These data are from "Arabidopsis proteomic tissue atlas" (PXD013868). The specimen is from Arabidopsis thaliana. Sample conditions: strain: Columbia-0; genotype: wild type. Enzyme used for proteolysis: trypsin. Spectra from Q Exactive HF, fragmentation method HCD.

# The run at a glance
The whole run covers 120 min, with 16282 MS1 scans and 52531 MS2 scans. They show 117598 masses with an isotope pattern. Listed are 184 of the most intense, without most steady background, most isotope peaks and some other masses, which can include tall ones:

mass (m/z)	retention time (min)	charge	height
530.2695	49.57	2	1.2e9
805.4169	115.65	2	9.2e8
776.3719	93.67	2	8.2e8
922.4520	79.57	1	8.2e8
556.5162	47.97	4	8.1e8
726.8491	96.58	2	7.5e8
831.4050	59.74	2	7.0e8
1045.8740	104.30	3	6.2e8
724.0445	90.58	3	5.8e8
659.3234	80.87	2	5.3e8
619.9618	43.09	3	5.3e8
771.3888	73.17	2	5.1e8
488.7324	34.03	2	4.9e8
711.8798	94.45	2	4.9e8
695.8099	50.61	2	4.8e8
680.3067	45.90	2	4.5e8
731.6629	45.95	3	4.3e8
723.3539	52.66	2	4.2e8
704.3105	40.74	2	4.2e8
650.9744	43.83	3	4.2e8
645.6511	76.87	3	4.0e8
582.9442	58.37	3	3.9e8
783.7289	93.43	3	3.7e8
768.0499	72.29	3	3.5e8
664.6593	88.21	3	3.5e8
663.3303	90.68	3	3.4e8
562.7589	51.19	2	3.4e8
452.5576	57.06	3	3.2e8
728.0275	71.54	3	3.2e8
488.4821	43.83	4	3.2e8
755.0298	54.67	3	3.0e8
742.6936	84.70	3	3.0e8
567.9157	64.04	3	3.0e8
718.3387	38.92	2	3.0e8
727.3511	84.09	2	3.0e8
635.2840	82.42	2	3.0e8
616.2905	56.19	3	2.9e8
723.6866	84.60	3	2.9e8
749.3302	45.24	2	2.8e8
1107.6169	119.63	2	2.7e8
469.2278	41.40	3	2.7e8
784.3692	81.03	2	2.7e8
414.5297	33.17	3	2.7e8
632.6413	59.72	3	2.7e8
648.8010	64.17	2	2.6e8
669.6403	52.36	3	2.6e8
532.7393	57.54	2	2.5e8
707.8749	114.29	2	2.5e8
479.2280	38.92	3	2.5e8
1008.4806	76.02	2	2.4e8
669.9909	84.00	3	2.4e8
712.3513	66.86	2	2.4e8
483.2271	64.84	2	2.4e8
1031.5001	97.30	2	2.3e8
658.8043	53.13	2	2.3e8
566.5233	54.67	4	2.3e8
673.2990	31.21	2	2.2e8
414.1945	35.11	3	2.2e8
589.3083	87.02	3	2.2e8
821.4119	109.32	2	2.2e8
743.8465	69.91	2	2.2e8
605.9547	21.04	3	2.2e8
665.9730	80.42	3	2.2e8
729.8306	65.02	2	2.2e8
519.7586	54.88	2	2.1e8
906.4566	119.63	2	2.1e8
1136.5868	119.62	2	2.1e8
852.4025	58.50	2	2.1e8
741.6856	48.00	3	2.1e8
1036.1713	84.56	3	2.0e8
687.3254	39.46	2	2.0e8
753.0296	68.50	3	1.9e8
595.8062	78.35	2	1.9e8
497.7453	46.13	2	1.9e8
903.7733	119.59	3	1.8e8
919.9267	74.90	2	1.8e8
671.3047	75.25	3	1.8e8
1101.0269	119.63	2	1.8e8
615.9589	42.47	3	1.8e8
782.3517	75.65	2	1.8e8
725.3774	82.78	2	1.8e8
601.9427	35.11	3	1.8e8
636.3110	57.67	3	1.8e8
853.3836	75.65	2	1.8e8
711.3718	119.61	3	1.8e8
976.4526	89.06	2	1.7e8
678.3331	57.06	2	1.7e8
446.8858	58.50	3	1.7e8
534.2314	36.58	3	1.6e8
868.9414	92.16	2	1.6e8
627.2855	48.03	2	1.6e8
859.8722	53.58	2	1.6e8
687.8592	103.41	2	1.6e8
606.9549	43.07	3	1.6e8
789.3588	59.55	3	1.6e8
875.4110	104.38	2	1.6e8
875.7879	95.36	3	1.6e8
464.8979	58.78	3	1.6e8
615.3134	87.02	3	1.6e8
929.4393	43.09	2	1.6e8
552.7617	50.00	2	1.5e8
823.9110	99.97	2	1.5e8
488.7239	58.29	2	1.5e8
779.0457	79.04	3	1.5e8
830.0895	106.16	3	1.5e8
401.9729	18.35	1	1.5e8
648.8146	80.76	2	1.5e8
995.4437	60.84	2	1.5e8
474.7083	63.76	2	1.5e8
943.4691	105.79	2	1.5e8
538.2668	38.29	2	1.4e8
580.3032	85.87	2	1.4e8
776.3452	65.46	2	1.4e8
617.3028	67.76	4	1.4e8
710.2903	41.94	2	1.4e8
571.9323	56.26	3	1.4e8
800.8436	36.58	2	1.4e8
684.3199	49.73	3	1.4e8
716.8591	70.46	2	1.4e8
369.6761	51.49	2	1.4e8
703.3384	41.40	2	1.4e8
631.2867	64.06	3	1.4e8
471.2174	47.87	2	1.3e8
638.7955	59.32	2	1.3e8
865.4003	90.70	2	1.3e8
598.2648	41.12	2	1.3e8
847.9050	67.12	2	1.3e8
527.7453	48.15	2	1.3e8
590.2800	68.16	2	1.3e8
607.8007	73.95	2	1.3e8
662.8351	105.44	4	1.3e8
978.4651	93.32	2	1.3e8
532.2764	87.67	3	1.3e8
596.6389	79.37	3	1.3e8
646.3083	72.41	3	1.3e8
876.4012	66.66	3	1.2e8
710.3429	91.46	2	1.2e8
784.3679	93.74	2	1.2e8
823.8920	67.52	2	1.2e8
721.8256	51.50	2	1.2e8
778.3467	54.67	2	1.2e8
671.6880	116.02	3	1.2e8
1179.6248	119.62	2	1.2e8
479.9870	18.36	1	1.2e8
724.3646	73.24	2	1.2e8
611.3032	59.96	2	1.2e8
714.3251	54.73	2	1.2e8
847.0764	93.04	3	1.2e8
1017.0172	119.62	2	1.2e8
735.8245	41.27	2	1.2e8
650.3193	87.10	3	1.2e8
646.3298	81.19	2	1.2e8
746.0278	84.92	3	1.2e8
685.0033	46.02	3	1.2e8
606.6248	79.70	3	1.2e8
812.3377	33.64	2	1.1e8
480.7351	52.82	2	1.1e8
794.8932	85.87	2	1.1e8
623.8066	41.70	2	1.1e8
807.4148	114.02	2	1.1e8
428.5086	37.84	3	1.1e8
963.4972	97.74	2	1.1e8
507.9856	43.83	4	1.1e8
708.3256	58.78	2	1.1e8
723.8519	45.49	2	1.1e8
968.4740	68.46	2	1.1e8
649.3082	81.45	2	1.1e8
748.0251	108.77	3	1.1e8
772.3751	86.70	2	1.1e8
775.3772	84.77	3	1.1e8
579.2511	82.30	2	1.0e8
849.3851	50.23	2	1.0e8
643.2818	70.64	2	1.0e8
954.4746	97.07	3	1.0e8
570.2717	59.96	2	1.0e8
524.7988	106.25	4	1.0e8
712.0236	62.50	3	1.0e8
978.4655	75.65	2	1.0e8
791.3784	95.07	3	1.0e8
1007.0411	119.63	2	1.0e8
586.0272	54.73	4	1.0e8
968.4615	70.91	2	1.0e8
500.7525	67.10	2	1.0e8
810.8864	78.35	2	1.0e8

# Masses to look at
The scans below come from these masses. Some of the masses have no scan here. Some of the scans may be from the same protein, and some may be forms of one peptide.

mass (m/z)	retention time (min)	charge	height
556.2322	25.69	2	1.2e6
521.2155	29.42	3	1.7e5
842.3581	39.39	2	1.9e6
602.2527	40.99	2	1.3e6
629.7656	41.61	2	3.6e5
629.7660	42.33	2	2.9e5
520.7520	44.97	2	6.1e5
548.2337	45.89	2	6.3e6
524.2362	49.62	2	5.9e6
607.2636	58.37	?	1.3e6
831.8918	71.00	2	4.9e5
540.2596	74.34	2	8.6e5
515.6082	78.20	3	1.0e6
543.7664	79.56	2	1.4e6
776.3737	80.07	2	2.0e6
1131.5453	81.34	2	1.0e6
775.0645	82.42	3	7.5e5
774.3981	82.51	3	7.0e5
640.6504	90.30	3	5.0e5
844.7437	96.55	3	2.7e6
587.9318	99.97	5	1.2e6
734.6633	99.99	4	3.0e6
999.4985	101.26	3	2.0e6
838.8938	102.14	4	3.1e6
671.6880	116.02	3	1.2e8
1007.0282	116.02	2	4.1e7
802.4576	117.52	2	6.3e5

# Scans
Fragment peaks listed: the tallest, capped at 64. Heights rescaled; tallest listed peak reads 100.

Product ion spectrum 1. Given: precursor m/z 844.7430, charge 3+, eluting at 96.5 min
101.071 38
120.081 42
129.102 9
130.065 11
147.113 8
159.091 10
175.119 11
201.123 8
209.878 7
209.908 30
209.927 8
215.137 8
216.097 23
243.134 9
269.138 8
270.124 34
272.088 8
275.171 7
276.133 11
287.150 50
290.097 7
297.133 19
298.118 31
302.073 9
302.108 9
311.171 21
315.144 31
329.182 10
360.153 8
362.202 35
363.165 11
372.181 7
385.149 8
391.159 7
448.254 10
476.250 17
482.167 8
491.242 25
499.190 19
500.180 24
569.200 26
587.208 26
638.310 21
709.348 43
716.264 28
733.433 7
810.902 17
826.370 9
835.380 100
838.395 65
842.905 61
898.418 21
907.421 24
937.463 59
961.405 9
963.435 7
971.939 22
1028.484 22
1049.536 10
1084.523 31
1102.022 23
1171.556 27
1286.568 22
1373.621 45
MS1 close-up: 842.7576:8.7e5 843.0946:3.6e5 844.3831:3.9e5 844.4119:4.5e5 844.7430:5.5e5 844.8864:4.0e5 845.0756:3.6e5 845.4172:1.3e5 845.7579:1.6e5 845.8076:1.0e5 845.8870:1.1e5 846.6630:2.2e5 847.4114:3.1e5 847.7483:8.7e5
Candidates:
1. LSQFLEEPFDEFSNDKVM[Oxidation]AIR at M+1 (confidence 90%)
Ion assignments: 838.40 (parent-H2O+++), 842.91 (y14++), 120.08 (immonium F), 101.07 (immonium Q), 907.42 (y15++), 1102.02 (y18++), 1028.48 (y17++), 971.94 (y16++), 311.17 (b3-H2O), 898.42 (y15-H2O++), 476.25 (b4), 810.90 (y14-CH4SO++), 363.17 (internal SQF), 175.12 (y1), 329.18 (b3), 1049.54 (y9), 448.25 (a4), 360.15 (internal PFD), 201.12 (b2), 963.44 (y16-NH3++), 733.43 (y6)

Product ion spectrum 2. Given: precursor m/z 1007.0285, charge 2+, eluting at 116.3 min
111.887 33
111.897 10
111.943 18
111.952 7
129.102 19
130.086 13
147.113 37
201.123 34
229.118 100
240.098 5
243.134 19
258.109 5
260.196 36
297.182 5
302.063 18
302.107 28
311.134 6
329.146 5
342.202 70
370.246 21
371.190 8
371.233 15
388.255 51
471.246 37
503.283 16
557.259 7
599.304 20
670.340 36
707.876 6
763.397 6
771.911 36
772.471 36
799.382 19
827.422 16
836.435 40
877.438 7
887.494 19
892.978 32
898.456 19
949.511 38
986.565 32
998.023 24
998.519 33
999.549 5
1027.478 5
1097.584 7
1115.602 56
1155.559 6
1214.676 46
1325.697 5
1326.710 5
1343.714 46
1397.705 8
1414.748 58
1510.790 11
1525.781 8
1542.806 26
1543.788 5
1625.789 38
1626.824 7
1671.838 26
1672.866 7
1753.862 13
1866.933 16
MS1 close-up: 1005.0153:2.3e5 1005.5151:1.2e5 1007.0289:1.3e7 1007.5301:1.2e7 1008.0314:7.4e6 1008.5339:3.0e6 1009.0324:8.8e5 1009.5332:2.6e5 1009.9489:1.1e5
Candidates:
1. DLIEQAEVEVDRLDQLK (confidence 99%)
Ion assignments: 229.12 (b2), 342.20 (b3), 1414.75 (y12), 1115.60 (y9), 388.26 (y3), 1214.68 (y10), 1343.71 (y11), 836.44 (y14++), 1625.79 (b14), 949.51 (y16++), 471.25 (b4), 147.11 (y1), 772.47 (y6), 771.91 (y13++), 260.20 (y2), 670.34 (b6), 201.12 (a2), 998.52 (parent-NH3++), 892.98 (y15++), 986.57 (y8), 1671.84 (y14), 1542.81 (y13), 998.02 (parent-H2O++), 370.25 (y3-H2O), 599.30 (b5), 243.13 (internal IE), 799.38 (b7), 887.49 (y7), 129.10 (y1-H2O), 898.46 (b8), 827.42 (y14-H2O++), 503.28 (y4), 1866.93 (b16), 371.23 (y3-NH3), 130.09 (y1-NH3), 1753.86 (b15), 1510.79 (b13), 1525.78 (y13-NH3), 371.19 (internal IEQ), 1397.71 (b12), 1097.58 (y9-H2O), 877.44 (b15++), 763.40 (y13-NH3++), 707.88 (y12++), 311.13 (internal EQA-H2O), 258.11 (internal EQ), 1027.48 (b9), 1326.71 (y11-NH3), 329.15 (internal EQA), 1325.70 (y11-H2O), 240.10 (internal EQ-H2O)

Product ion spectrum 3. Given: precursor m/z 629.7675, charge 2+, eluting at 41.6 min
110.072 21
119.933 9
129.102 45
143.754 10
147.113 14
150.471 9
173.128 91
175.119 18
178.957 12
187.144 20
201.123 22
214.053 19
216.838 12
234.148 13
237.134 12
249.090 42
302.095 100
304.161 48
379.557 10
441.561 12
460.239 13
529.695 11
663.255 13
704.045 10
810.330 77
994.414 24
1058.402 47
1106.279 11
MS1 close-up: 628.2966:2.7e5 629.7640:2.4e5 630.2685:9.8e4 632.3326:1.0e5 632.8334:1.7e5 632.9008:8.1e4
Candidates:
1. TVTM[Oxidation]FEDDER (confidence 99%)
Ion assignments: 173.13 (a2), 810.33 (y6), 304.16 (y2), 1058.40 (y8), 249.09 (internal TM[Oxidation]), 994.41 (y8-CH4SO), 201.12 (b2), 175.12 (y1), 663.26 (y5)

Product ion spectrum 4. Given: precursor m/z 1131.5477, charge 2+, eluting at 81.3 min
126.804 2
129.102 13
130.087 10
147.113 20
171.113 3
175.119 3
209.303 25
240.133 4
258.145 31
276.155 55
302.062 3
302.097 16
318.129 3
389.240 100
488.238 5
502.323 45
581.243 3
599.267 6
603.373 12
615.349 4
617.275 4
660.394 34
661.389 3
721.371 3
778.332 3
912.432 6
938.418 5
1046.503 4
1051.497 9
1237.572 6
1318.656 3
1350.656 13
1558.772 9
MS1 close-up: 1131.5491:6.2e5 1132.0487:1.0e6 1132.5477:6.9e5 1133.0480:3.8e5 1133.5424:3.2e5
Candidates:
1. AVTDTESPHLGEITC[Trioxidation]GTLLEK (confidence 90%)
Ion assignments: 389.24 (y3), 276.16 (y2), 502.32 (y4), 660.39 (y6), 258.15 (y2-H2O), 147.11 (y1), 129.10 (y1-H2O), 1350.66 (b13), 603.37 (y5), 130.09 (y1-NH3), 1051.50 (b10), 1558.77 (y14), 912.43 (y8), 599.27 (b6-H2O), 1237.57 (b12), 938.42 (b9), 488.24 (b5), 617.28 (b6), 1046.50 (y19++), 318.13 (internal TDT), 171.11 (b2)

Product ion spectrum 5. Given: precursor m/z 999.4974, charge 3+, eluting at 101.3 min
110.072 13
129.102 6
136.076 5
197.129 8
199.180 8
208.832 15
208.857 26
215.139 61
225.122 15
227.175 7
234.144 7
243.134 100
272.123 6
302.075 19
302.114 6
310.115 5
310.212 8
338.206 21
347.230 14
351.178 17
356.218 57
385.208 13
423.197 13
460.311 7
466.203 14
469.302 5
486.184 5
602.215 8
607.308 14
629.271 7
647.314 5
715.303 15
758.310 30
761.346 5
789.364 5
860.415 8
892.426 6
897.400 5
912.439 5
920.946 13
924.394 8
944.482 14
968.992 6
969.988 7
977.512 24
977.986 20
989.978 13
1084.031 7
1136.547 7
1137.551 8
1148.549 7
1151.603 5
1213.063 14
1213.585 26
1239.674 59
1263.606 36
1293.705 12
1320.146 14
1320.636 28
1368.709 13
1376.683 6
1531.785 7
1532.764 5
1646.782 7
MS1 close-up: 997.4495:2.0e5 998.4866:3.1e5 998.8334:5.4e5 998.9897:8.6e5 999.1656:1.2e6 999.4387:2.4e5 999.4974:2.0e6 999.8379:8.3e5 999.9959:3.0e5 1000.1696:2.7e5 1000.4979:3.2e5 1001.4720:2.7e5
Candidates:
1. ELILTEENDGSSLHYAASSPC[Carbamidomethyl]FLLLSK at M+2 (confidence 90%)
Ion assignments: 243.13 (b2), 215.14 (a2), 356.22 (b3), 1263.61 (y23++), 1320.64 (y24++ 13C), 338.21 (b3-H2O), 225.12 (b2-H2O), 1320.15 (y24++), 347.23 (y3), 1213.06 (y22++), 110.07 (immonium H), 1293.71 (y12), 199.18 (internal LI-CO), 227.18 (internal LI), 234.14 (y2), 460.31 (y4), 1084.03 (y20++), 1148.55 (y21++), 272.12 (internal SSP), 1376.68 (y25++), 129.10 (y1-H2O), 136.08 (immonium Y), 1151.60 (y10), 761.35 (b14-NH3++), 469.30 (b4)

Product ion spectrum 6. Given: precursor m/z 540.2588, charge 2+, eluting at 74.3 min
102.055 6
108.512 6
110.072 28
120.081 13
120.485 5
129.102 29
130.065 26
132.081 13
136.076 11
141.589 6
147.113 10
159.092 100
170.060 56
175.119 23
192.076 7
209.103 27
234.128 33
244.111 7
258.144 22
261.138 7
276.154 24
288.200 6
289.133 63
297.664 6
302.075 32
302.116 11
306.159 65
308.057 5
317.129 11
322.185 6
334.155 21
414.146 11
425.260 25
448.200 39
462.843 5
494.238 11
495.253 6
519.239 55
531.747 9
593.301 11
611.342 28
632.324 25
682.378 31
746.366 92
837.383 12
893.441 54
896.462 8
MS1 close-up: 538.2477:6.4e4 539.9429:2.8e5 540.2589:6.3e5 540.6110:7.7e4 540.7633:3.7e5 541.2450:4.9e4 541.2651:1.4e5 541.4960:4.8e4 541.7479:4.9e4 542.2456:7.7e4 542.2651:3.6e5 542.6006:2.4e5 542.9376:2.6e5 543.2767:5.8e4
Candidates:
1. WFNLAGDEK (confidence 99%)
Ion assignments: 159.09 (immonium W), 746.37 (y7), 306.16 (a2), 519.24 (y5), 893.44 (y8), 448.20 (b3), 129.10 (y1-H2O), 632.32 (b5), 276.15 (y2), 258.14 (y2-H2O), 334.16 (b2), 120.08 (immonium F), 147.11 (y1), 531.75 (parent-NH3++), 102.06 (immonium E)
Looks chimeric with: AHEGVVEDVAWHLR [z=3] - 175.12 (y1), 209.10 (b2), 425.26 (y3), 494.24 (b5), 593.30 (b6), 611.34 (y4), 682.38 (y5)

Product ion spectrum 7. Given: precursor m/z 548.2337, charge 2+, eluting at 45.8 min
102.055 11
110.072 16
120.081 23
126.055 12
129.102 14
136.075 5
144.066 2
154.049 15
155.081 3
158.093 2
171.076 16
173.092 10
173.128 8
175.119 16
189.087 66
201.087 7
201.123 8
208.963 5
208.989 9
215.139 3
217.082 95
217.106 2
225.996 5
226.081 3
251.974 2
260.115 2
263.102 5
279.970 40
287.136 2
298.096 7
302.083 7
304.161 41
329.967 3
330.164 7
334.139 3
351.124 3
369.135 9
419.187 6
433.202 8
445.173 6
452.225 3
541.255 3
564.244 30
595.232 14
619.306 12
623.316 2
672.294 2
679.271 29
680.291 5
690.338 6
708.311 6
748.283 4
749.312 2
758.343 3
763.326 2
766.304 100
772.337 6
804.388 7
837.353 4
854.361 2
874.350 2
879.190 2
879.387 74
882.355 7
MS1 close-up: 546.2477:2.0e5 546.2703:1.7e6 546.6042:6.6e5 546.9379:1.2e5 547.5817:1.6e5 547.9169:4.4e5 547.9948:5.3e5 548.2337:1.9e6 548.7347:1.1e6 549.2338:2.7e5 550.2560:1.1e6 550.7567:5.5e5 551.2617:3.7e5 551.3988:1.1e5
Candidates:
1. SELSDMEER (confidence 99%)
Ion assignments: 766.30 (y6), 217.08 (b2), 879.39 (y7), 189.09 (a2), 304.16 (y2), 564.24 (y4), 679.27 (y5), 175.12 (y1), 102.06 (immonium E), 173.13 (internal LS-CO), 433.20 (y3), 201.12 (internal LS), 330.16 (b3), 158.09 (y1-NH3), 287.14 (y2-NH3)

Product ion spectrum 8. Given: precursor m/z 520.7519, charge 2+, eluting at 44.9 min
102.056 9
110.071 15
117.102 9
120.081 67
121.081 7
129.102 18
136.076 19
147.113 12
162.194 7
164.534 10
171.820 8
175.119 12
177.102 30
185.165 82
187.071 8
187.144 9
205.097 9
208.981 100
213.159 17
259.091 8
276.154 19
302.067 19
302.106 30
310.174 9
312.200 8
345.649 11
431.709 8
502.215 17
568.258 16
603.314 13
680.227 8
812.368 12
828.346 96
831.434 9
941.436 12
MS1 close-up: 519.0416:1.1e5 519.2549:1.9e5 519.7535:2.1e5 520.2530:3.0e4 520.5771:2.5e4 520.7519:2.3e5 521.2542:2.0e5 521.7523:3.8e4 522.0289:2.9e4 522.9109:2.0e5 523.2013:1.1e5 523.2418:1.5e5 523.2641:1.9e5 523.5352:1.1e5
Candidates:
1. VIMEEEYK (confidence 99%)
Ion assignments: 828.35 (y6), 185.17 (a2), 136.08 (immonium Y), 129.10 (y1-H2O), 213.16 (b2), 568.26 (y4), 147.11 (y1), 941.44 (y7), 310.17 (y2), 102.06 (immonium E)

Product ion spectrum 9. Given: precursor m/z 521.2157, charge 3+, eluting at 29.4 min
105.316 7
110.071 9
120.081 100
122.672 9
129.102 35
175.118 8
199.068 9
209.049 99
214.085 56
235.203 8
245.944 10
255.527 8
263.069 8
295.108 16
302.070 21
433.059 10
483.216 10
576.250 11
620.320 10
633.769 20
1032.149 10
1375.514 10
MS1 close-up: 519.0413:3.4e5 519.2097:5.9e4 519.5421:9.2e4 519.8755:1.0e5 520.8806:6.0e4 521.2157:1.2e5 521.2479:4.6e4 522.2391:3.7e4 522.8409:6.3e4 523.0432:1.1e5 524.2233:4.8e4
Candidates:
1. FM[Oxidation]DGESEEGKEMR at M+1 (confidence 90%)
Ion assignments: 120.08 (immonium F), 633.77 (y11++), 295.11 (b2), 576.25 (y10++), 483.22 (y8++), 620.32 (y5), 175.12 (y1)

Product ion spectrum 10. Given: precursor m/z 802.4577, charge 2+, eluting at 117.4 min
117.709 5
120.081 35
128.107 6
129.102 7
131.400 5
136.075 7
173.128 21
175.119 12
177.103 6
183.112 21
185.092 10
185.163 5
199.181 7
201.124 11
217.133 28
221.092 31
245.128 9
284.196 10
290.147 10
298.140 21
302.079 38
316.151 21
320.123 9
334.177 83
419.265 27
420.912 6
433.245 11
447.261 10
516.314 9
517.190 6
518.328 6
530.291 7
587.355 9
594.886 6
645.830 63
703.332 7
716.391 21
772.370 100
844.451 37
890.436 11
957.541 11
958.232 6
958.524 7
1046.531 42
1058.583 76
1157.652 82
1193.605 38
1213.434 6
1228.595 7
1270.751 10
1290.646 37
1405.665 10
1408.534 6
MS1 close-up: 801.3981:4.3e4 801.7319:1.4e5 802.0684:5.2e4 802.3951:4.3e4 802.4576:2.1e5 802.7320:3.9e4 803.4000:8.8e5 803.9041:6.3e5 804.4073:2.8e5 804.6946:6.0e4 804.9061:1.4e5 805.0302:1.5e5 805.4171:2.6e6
Candidates:
1. YGLIVTLQEALIDR (confidence 99%)
Ion assignments: 334.18 (b3), 1157.65 (y10), 1058.58 (y9), 844.45 (y7), 221.09 (b2), 419.27 (a4), 716.39 (y6), 175.12 (y1), 957.54 (y8), 447.26 (b4), 284.20 (internal GLI), 290.15 (y2), 1270.75 (y11), 516.31 (y4), 587.36 (y5), 136.08 (immonium Y)

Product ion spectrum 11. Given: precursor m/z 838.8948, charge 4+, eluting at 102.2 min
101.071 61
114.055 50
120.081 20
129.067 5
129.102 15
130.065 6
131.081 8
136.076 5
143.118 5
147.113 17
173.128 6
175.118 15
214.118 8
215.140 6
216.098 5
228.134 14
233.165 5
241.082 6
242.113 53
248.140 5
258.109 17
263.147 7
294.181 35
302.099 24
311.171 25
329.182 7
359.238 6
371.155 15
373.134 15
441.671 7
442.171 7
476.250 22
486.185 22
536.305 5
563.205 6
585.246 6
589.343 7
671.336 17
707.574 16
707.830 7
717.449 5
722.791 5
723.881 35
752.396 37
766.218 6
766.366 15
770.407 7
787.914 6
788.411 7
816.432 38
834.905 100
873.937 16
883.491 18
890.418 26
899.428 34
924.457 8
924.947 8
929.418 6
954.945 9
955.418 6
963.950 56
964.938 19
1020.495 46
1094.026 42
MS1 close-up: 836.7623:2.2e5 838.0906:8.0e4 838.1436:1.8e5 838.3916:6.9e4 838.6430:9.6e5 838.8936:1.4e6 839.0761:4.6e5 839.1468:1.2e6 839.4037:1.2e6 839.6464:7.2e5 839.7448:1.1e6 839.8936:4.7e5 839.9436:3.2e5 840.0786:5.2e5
Candidates: unknown

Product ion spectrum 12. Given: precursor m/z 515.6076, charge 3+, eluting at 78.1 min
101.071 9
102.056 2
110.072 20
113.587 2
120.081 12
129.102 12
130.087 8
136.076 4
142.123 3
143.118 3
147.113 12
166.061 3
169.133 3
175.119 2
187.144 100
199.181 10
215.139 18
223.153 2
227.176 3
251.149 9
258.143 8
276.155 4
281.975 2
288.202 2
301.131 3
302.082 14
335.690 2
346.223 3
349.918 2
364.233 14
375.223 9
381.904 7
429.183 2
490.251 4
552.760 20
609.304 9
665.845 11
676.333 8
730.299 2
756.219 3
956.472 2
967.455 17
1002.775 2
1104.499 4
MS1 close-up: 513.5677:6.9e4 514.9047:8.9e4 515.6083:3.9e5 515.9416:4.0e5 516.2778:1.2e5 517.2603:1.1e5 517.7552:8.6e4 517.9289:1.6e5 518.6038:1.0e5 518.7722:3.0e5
Candidates:
1. TLLIHYQWDVEK (confidence 99%)
Ion assignments: 187.14 (a2), 552.76 (y8++), 110.07 (immonium H), 215.14 (b2), 967.46 (y7), 364.23 (internal LIH), 147.11 (y1), 129.10 (y1-H2O), 665.85 (y10++), 199.18 (internal LL-CO), 609.30 (y9++), 375.22 (y3), 251.15 (internal IH), 101.07 (immonium Q), 676.33 (y5), 130.09 (y1-NH3), 258.14 (y2-H2O), 136.08 (immonium Y), 1104.50 (y8), 276.16 (y2), 490.25 (y4), 301.13 (internal HY), 227.18 (internal LL), 102.06 (immonium E)

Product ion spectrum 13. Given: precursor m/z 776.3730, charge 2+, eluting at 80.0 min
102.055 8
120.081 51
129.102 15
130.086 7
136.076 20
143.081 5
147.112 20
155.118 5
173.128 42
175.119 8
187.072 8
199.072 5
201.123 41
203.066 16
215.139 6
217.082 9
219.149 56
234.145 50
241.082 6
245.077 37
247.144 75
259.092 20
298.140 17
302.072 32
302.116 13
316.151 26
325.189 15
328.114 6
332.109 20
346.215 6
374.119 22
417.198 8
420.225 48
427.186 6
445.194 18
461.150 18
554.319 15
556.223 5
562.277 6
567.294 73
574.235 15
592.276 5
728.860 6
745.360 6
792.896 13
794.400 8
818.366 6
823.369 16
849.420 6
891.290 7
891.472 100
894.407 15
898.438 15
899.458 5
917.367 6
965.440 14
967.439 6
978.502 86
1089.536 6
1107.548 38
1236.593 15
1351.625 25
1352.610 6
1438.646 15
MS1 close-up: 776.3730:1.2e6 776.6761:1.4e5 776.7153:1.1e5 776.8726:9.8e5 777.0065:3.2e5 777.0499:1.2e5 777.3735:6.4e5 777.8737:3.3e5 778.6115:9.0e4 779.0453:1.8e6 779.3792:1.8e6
Candidates:
1. LSDEESPNIFWSK (confidence 99%)
Ion assignments: 891.47 (y7), 978.50 (y8), 567.29 (y4), 120.08 (immonium F), 234.15 (y2), 420.23 (y3), 173.13 (a2), 201.12 (b2), 1107.55 (y9), 245.08 (internal DE), 316.15 (b3), 1351.63 (y11), 374.12 (internal DEE), 147.11 (y1), 259.09 (internal EE), 332.11 (internal SDE), 461.15 (internal SDEE), 445.19 (b4), 298.14 (b3-H2O), 203.07 (internal SD), 1438.65 (y12), 1236.59 (y10), 325.19 (internal PNI), 129.10 (y1-H2O), 574.24 (b5), 217.08 (internal ES), 417.20 (a4), 102.06 (immonium E), 130.09 (y1-NH3), 1089.54 (y9-H2O), 427.19 (b4-H2O), 967.44 (b9-H2O), 241.08 (internal EE-H2O), 199.07 (internal ES-H2O), 556.22 (b5-H2O)

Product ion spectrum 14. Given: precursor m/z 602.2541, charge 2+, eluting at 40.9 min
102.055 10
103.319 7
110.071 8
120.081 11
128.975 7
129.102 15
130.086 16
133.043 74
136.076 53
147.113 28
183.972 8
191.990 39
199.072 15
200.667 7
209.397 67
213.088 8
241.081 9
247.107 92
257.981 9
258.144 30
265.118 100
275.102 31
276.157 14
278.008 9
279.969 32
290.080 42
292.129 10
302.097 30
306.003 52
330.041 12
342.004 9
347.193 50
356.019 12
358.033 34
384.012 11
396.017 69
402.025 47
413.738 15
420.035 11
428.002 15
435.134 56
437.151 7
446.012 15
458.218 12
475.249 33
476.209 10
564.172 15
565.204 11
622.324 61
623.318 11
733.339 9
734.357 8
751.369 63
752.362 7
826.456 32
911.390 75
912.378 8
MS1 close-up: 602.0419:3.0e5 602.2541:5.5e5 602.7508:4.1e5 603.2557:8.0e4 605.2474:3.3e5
Candidates:
1. EYC[Carbamidomethyl]EFQAEK (confidence 99%)
Ion assignments: 265.12 (a2), 911.39 (y7), 133.04 (immonium C(cam)), 751.37 (y6), 622.32 (y5), 435.13 (b3-H2O), 136.08 (immonium Y), 347.19 (y3), 290.08 (internal C[Carbamidomethyl]E), 475.25 (y4), 275.10 (b2-H2O), 258.14 (y2-H2O), 147.11 (y1), 130.09 (y1-NH3), 129.10 (y1-H2O), 564.17 (b4-H2O), 276.16 (y2), 458.22 (y4-NH3), 565.20 (internal C[Carbamidomethyl]EFQ), 120.08 (immonium F), 102.06 (a1), 733.34 (y6-H2O), 437.15 (internal C[Carbamidomethyl]EF)

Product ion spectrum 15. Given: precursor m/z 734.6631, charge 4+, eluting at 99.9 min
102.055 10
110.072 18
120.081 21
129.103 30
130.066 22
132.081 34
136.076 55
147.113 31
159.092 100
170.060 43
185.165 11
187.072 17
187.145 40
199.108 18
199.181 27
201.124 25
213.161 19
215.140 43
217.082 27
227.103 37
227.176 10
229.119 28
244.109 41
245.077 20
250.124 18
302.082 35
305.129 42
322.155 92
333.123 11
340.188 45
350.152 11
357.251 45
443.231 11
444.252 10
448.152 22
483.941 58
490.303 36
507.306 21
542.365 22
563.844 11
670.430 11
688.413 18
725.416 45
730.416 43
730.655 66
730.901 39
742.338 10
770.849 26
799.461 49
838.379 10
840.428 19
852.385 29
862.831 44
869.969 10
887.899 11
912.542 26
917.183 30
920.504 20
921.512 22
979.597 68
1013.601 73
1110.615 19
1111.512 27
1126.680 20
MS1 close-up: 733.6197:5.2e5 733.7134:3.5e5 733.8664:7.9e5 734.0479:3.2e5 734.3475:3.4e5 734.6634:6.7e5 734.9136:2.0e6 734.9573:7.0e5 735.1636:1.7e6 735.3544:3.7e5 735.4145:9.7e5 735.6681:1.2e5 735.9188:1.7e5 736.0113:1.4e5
Candidates:
1. WYDLLIAHKEELGQLITLEQGKPLK (confidence 90%)
Ion assignments: 159.09 (immonium W), 322.16 (a2), 1013.60 (y9), 136.08 (immonium Y), 799.46 (y7), 357.25 (y3), 862.83 (y23+++), 730.42 (parent-NH3++++), 147.11 (y1), 917.18 (y24+++), 129.10 (y1-H2O), 912.54 (y8), 542.37 (y5), 507.31 (y9++), 1126.68 (y10), 840.43 (b14-NH3++), 110.07 (immonium H), 563.84 (y10++), 350.15 (b2), 670.43 (y6), 102.06 (immonium E)

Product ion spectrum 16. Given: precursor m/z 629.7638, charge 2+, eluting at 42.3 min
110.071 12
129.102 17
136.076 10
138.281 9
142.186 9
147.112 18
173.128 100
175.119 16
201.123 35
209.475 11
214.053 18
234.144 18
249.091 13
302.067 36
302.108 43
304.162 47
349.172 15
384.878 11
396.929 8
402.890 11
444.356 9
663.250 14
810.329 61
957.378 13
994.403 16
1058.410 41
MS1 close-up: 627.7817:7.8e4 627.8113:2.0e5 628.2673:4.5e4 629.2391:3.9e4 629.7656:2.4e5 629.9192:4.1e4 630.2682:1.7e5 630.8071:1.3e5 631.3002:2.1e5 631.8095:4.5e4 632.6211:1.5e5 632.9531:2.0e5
Same precursor as scan 3. Shared peaks include that scan's b2, y1, y2, y6 and y8.
Candidates:
1. TVTM[Oxidation]FEDDER (confidence 99%)
Ion assignments: 173.13 (a2), 810.33 (y6), 304.16 (y2), 1058.41 (y8), 201.12 (b2), 175.12 (y1), 249.09 (internal TM[Oxidation])

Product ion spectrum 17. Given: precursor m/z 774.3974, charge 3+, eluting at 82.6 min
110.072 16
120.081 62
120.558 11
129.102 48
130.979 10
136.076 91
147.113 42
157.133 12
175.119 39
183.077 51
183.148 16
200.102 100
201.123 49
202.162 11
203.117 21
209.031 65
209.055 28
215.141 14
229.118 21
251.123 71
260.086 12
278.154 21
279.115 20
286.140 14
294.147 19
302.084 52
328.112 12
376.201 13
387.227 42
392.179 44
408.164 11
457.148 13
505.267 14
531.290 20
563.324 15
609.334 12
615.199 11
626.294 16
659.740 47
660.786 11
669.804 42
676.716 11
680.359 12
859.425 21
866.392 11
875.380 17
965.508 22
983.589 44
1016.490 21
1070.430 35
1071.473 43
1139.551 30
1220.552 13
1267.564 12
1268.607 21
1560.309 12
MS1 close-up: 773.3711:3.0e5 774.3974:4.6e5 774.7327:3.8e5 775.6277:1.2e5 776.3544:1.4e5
Candidates:
1. DLYLVHDEHESPLPLTVTSR (confidence 90%)
Ion assignments: 136.08 (immonium Y), 201.12 (a2), 983.59 (y9), 392.18 (b3), 669.80 (b11++), 387.23 (y7++), 175.12 (y1), 965.51 (y17++), 859.43 (y15++), 229.12 (b2), 626.29 (b10++), 110.07 (immonium H), 563.32 (y5), 505.27 (b4), 660.79 (b11-H2O++)

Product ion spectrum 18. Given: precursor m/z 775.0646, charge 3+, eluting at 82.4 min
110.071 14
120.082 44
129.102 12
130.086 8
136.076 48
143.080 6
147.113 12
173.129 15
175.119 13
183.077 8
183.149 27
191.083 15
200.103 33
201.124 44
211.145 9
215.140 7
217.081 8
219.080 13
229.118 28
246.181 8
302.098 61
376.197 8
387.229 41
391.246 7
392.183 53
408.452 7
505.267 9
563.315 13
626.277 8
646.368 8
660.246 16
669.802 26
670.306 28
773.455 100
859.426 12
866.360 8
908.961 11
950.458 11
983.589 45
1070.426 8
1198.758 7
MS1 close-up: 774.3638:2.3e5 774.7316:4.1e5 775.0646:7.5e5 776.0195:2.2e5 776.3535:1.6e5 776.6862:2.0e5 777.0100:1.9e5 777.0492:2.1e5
Candidates:
1. DLYLVHDEHESPLPLTVTSR at M+2 (confidence 90%)
Ion assignments: 773.46 (y7), 392.18 (b3), 136.08 (immonium Y), 983.59 (y9), 201.12 (a2), 387.23 (y7++), 670.31 (b11++ 13C), 229.12 (b2), 183.15 (internal PL-CO), 669.80 (b11++), 110.07 (immonium H), 563.32 (y5), 175.12 (y1), 859.43 (y15++), 908.96 (y16++), 505.27 (b4), 211.15 (internal PL), 626.28 (b10++), 217.08 (internal ES), 215.14 (internal LT)

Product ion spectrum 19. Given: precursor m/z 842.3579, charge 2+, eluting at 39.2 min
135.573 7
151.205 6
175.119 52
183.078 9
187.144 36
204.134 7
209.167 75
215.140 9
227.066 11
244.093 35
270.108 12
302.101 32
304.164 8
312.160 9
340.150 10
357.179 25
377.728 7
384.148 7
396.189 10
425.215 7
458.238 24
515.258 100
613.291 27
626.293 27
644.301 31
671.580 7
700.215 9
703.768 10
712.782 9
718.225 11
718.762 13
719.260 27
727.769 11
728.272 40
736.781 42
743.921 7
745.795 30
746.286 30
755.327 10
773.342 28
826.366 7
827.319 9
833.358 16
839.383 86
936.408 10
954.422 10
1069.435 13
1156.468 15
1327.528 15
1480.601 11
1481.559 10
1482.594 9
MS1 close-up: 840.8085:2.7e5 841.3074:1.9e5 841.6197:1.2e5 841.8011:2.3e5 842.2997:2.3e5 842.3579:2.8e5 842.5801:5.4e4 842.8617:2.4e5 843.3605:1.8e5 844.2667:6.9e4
Candidates:
1. QDLGNSDDPESTSYR (confidence 99%)
Ion assignments: 839.38 (y7), 175.12 (y1), 244.09 (b2), 613.29 (y5), 357.18 (b3), 833.36 (parent-H2O++), 1156.47 (y10), 1327.53 (y12), 1069.44 (y9), 227.07 (b2-NH3), 954.42 (y8), 936.41 (y8-H2O), 340.15 (b3-NH3), 396.19 (b4-H2O), 827.32 (b8-H2O), 425.22 (y3)

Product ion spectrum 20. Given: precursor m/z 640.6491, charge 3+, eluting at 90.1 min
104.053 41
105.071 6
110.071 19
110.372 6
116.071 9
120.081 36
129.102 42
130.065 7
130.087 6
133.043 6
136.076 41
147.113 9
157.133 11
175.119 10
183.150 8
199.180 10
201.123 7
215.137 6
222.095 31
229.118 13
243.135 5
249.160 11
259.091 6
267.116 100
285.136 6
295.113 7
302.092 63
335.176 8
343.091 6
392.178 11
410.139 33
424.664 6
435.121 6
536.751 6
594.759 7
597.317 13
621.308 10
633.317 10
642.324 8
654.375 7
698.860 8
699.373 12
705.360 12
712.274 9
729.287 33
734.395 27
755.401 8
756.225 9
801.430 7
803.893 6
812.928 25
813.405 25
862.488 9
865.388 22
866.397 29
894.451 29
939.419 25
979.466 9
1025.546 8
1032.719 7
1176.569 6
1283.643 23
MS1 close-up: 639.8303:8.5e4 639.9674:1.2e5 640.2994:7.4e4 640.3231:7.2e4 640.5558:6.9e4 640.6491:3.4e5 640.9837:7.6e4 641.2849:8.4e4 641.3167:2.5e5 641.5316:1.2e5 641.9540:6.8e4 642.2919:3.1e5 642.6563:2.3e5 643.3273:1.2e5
Candidates: not identified
Several fragments fit a peptide of similar m/z: HFEEEGPILC[Carbamidomethyl]AALDGMK [z=3] - 147.11 (y1), 285.14 (b2), 335.18 (y3), 705.36 (y7), 729.29 (b6), 865.39 (y8), 939.42 (b8)

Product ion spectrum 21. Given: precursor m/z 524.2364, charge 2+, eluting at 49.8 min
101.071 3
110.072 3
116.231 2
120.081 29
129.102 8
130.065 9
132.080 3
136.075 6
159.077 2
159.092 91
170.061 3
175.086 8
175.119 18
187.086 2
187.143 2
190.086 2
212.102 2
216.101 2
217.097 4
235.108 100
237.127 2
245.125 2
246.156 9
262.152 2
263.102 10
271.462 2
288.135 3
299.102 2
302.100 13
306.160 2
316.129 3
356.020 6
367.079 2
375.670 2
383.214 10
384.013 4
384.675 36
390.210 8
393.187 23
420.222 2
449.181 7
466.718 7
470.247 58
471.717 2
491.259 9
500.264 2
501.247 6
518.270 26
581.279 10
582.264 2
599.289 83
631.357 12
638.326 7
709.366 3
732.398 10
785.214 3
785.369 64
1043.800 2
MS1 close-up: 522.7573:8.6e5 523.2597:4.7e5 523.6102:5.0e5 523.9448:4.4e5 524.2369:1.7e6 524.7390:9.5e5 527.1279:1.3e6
Candidates:
1. DFWESHAR (confidence 99%)
Ion assignments: 235.11 (a2), 159.09 (immonium W), 599.29 (y5), 785.37 (y6), 470.25 (y4), 384.68 (y6-NH3++), 120.08 (immonium F), 393.19 (y6++), 175.12 (y1), 383.21 (y3), 263.10 (b2), 581.28 (y5-H2O), 246.16 (y2), 449.18 (b3), 466.72 (y7++), 316.13 (internal WE), 110.07 (immonium H), 288.14 (internal WE-CO), 582.26 (y5-NH3)
Looks chimeric with: KYQAFAQTLQQSR [z=3] - 262.15 (y2), 390.21 (y3), 420.22 (b3), 491.26 (b4), 518.27 (y4), 638.33 (b5), 709.37 (b6), 732.40 (y6)

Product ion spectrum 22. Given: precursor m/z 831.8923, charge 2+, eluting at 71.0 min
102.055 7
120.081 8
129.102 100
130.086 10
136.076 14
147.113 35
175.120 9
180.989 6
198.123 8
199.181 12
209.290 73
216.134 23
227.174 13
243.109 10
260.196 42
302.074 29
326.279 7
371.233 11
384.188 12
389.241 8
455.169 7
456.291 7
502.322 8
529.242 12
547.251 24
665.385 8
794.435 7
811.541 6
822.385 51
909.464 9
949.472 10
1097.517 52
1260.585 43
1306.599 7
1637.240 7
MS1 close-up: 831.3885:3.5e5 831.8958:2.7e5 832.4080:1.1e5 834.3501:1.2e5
Candidates:
1. EGSKYGMDEYLEIK at M+1 (confidence 99%)
Ion assignments: 129.10 (y1-H2O), 1097.52 (y9), 822.39 (parent-H2O++), 1260.59 (y10), 260.20 (y2), 147.11 (y1), 547.25 (b5-H2O), 216.13 (internal SK), 136.08 (immonium Y), 384.19 (b4-H2O), 371.23 (y3-H2O), 130.09 (y1-NH3), 909.46 (y7), 502.32 (y4), 389.24 (y3), 665.39 (y5), 198.12 (internal SK-H2O), 794.44 (y6), 102.06 (a1)

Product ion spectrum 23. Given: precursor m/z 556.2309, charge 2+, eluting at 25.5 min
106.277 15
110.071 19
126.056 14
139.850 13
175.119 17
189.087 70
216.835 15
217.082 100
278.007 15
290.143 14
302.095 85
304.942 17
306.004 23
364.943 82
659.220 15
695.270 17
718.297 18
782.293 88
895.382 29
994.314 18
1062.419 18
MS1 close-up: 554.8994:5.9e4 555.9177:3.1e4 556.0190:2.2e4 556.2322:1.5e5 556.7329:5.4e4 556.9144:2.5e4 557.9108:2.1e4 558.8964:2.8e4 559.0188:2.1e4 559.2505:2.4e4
Compared with scan 7, this peptide measures about 15.99 Da heavier. The peaks in common include scan 7's b2 and y1. Moved by the same mass: scan 7's y5 to 695.27, y6 to 782.29, y7 to 895.38.
Candidates:
1. SELSDM[Oxidation]EER (confidence 99%)
Ion assignments: 217.08 (b2), 782.29 (y6), 189.09 (a2), 895.38 (y7), 718.30 (y6-CH4SO), 175.12 (y1), 695.27 (y5)

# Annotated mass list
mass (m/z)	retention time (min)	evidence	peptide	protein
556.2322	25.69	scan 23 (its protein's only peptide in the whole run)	SELSDM[Oxidation]EER	Nucleoside diphosphate kinase (F4JPD8) (rests on one peptide)
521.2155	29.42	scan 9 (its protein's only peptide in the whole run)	FM[Oxidation]DGESEEGKEMR at M+1	UGT87A1 (rests on one peptide)
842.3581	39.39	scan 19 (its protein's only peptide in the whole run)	QDLGNSDDPESTSYR	YTH domain-containing family protein (A0A178UXH7) (rests on one peptide)
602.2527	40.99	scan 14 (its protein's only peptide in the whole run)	EYC[Carbamidomethyl]EFQAEK	EC1.5 (rests on one peptide)
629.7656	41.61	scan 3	TVTM[Oxidation]FEDDER	PRP40B
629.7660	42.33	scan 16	TVTM[Oxidation]FEDDER	PRP40B
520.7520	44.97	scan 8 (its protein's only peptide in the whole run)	VIMEEEYK	SYT5 (rests on one peptide)
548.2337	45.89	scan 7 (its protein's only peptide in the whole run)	SELSDMEER	Nucleoside diphosphate kinase (F4JPD8) (rests on one peptide)
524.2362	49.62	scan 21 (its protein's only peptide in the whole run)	DFWESHAR	ATR3 (rests on one peptide)
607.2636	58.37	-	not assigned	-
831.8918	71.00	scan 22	EGSKYGMDEYLEIK at M+1	ALDH5F1
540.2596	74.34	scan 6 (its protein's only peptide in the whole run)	WFNLAGDEK	MCTP14 (rests on one peptide)
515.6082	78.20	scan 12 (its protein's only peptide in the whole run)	TLLIHYQWDVEK	ARI1 (rests on one peptide)
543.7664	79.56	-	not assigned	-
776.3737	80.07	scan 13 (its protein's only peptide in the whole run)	LSDEESPNIFWSK	MOM1 (rests on one peptide)
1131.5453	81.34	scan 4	AVTDTESPHLGEITC[Trioxidation]GTLLEK	MAP65-1
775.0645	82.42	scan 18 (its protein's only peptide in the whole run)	DLYLVHDEHESPLPLTVTSR at M+2	PHS1 (rests on one peptide)
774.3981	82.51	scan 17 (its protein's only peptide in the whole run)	DLYLVHDEHESPLPLTVTSR	PHS1 (rests on one peptide)
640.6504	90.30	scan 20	not assigned	-
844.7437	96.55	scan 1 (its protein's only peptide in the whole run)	LSQFLEEPFDEFSNDKVM[Oxidation]AIR at M+1	ARI1 (rests on one peptide)
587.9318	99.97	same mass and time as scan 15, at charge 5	WYDLLIAHKEELGQLITLEQGKPLK	ALDH5F1
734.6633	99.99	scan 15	WYDLLIAHKEELGQLITLEQGKPLK	ALDH5F1
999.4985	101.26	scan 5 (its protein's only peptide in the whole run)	ELILTEENDGSSLHYAASSPC[Carbamidomethyl]FLLLSK at M+2	PCMP-E47 (rests on one peptide)
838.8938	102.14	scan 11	not assigned	-
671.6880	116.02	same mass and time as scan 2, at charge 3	DLIEQAEVEVDRLDQLK	MAP65-1 (or a close relative)
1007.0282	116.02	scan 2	DLIEQAEVEVDRLDQLK	MAP65-1 (or a close relative)
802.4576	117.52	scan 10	YGLIVTLQEALIDR	ILA

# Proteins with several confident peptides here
- Scans 1 and 12: 2 peptides of Probable E3 ubiquitin-protein ligase ARI1 (ARI1, Q949V6). These scans cover residues 73-84 and 454-474 of its 597 residues.
- Scans 2 and 4: 2 peptides of 65-kDa microtubule-associated protein 1 (MAP65-1, Q9FLP0). These scans cover residues 2-22 and 294-310 of its 587 residues. 1 of the peptides could also come from a close relative.
- Scans 15 and 22: 2 peptides of Succinate-semialdehyde dehydrogenase, mitochondrial (ALDH5F1, Q9SAK4). These scans cover residues 121-145 and 505-518 of its 528 residues.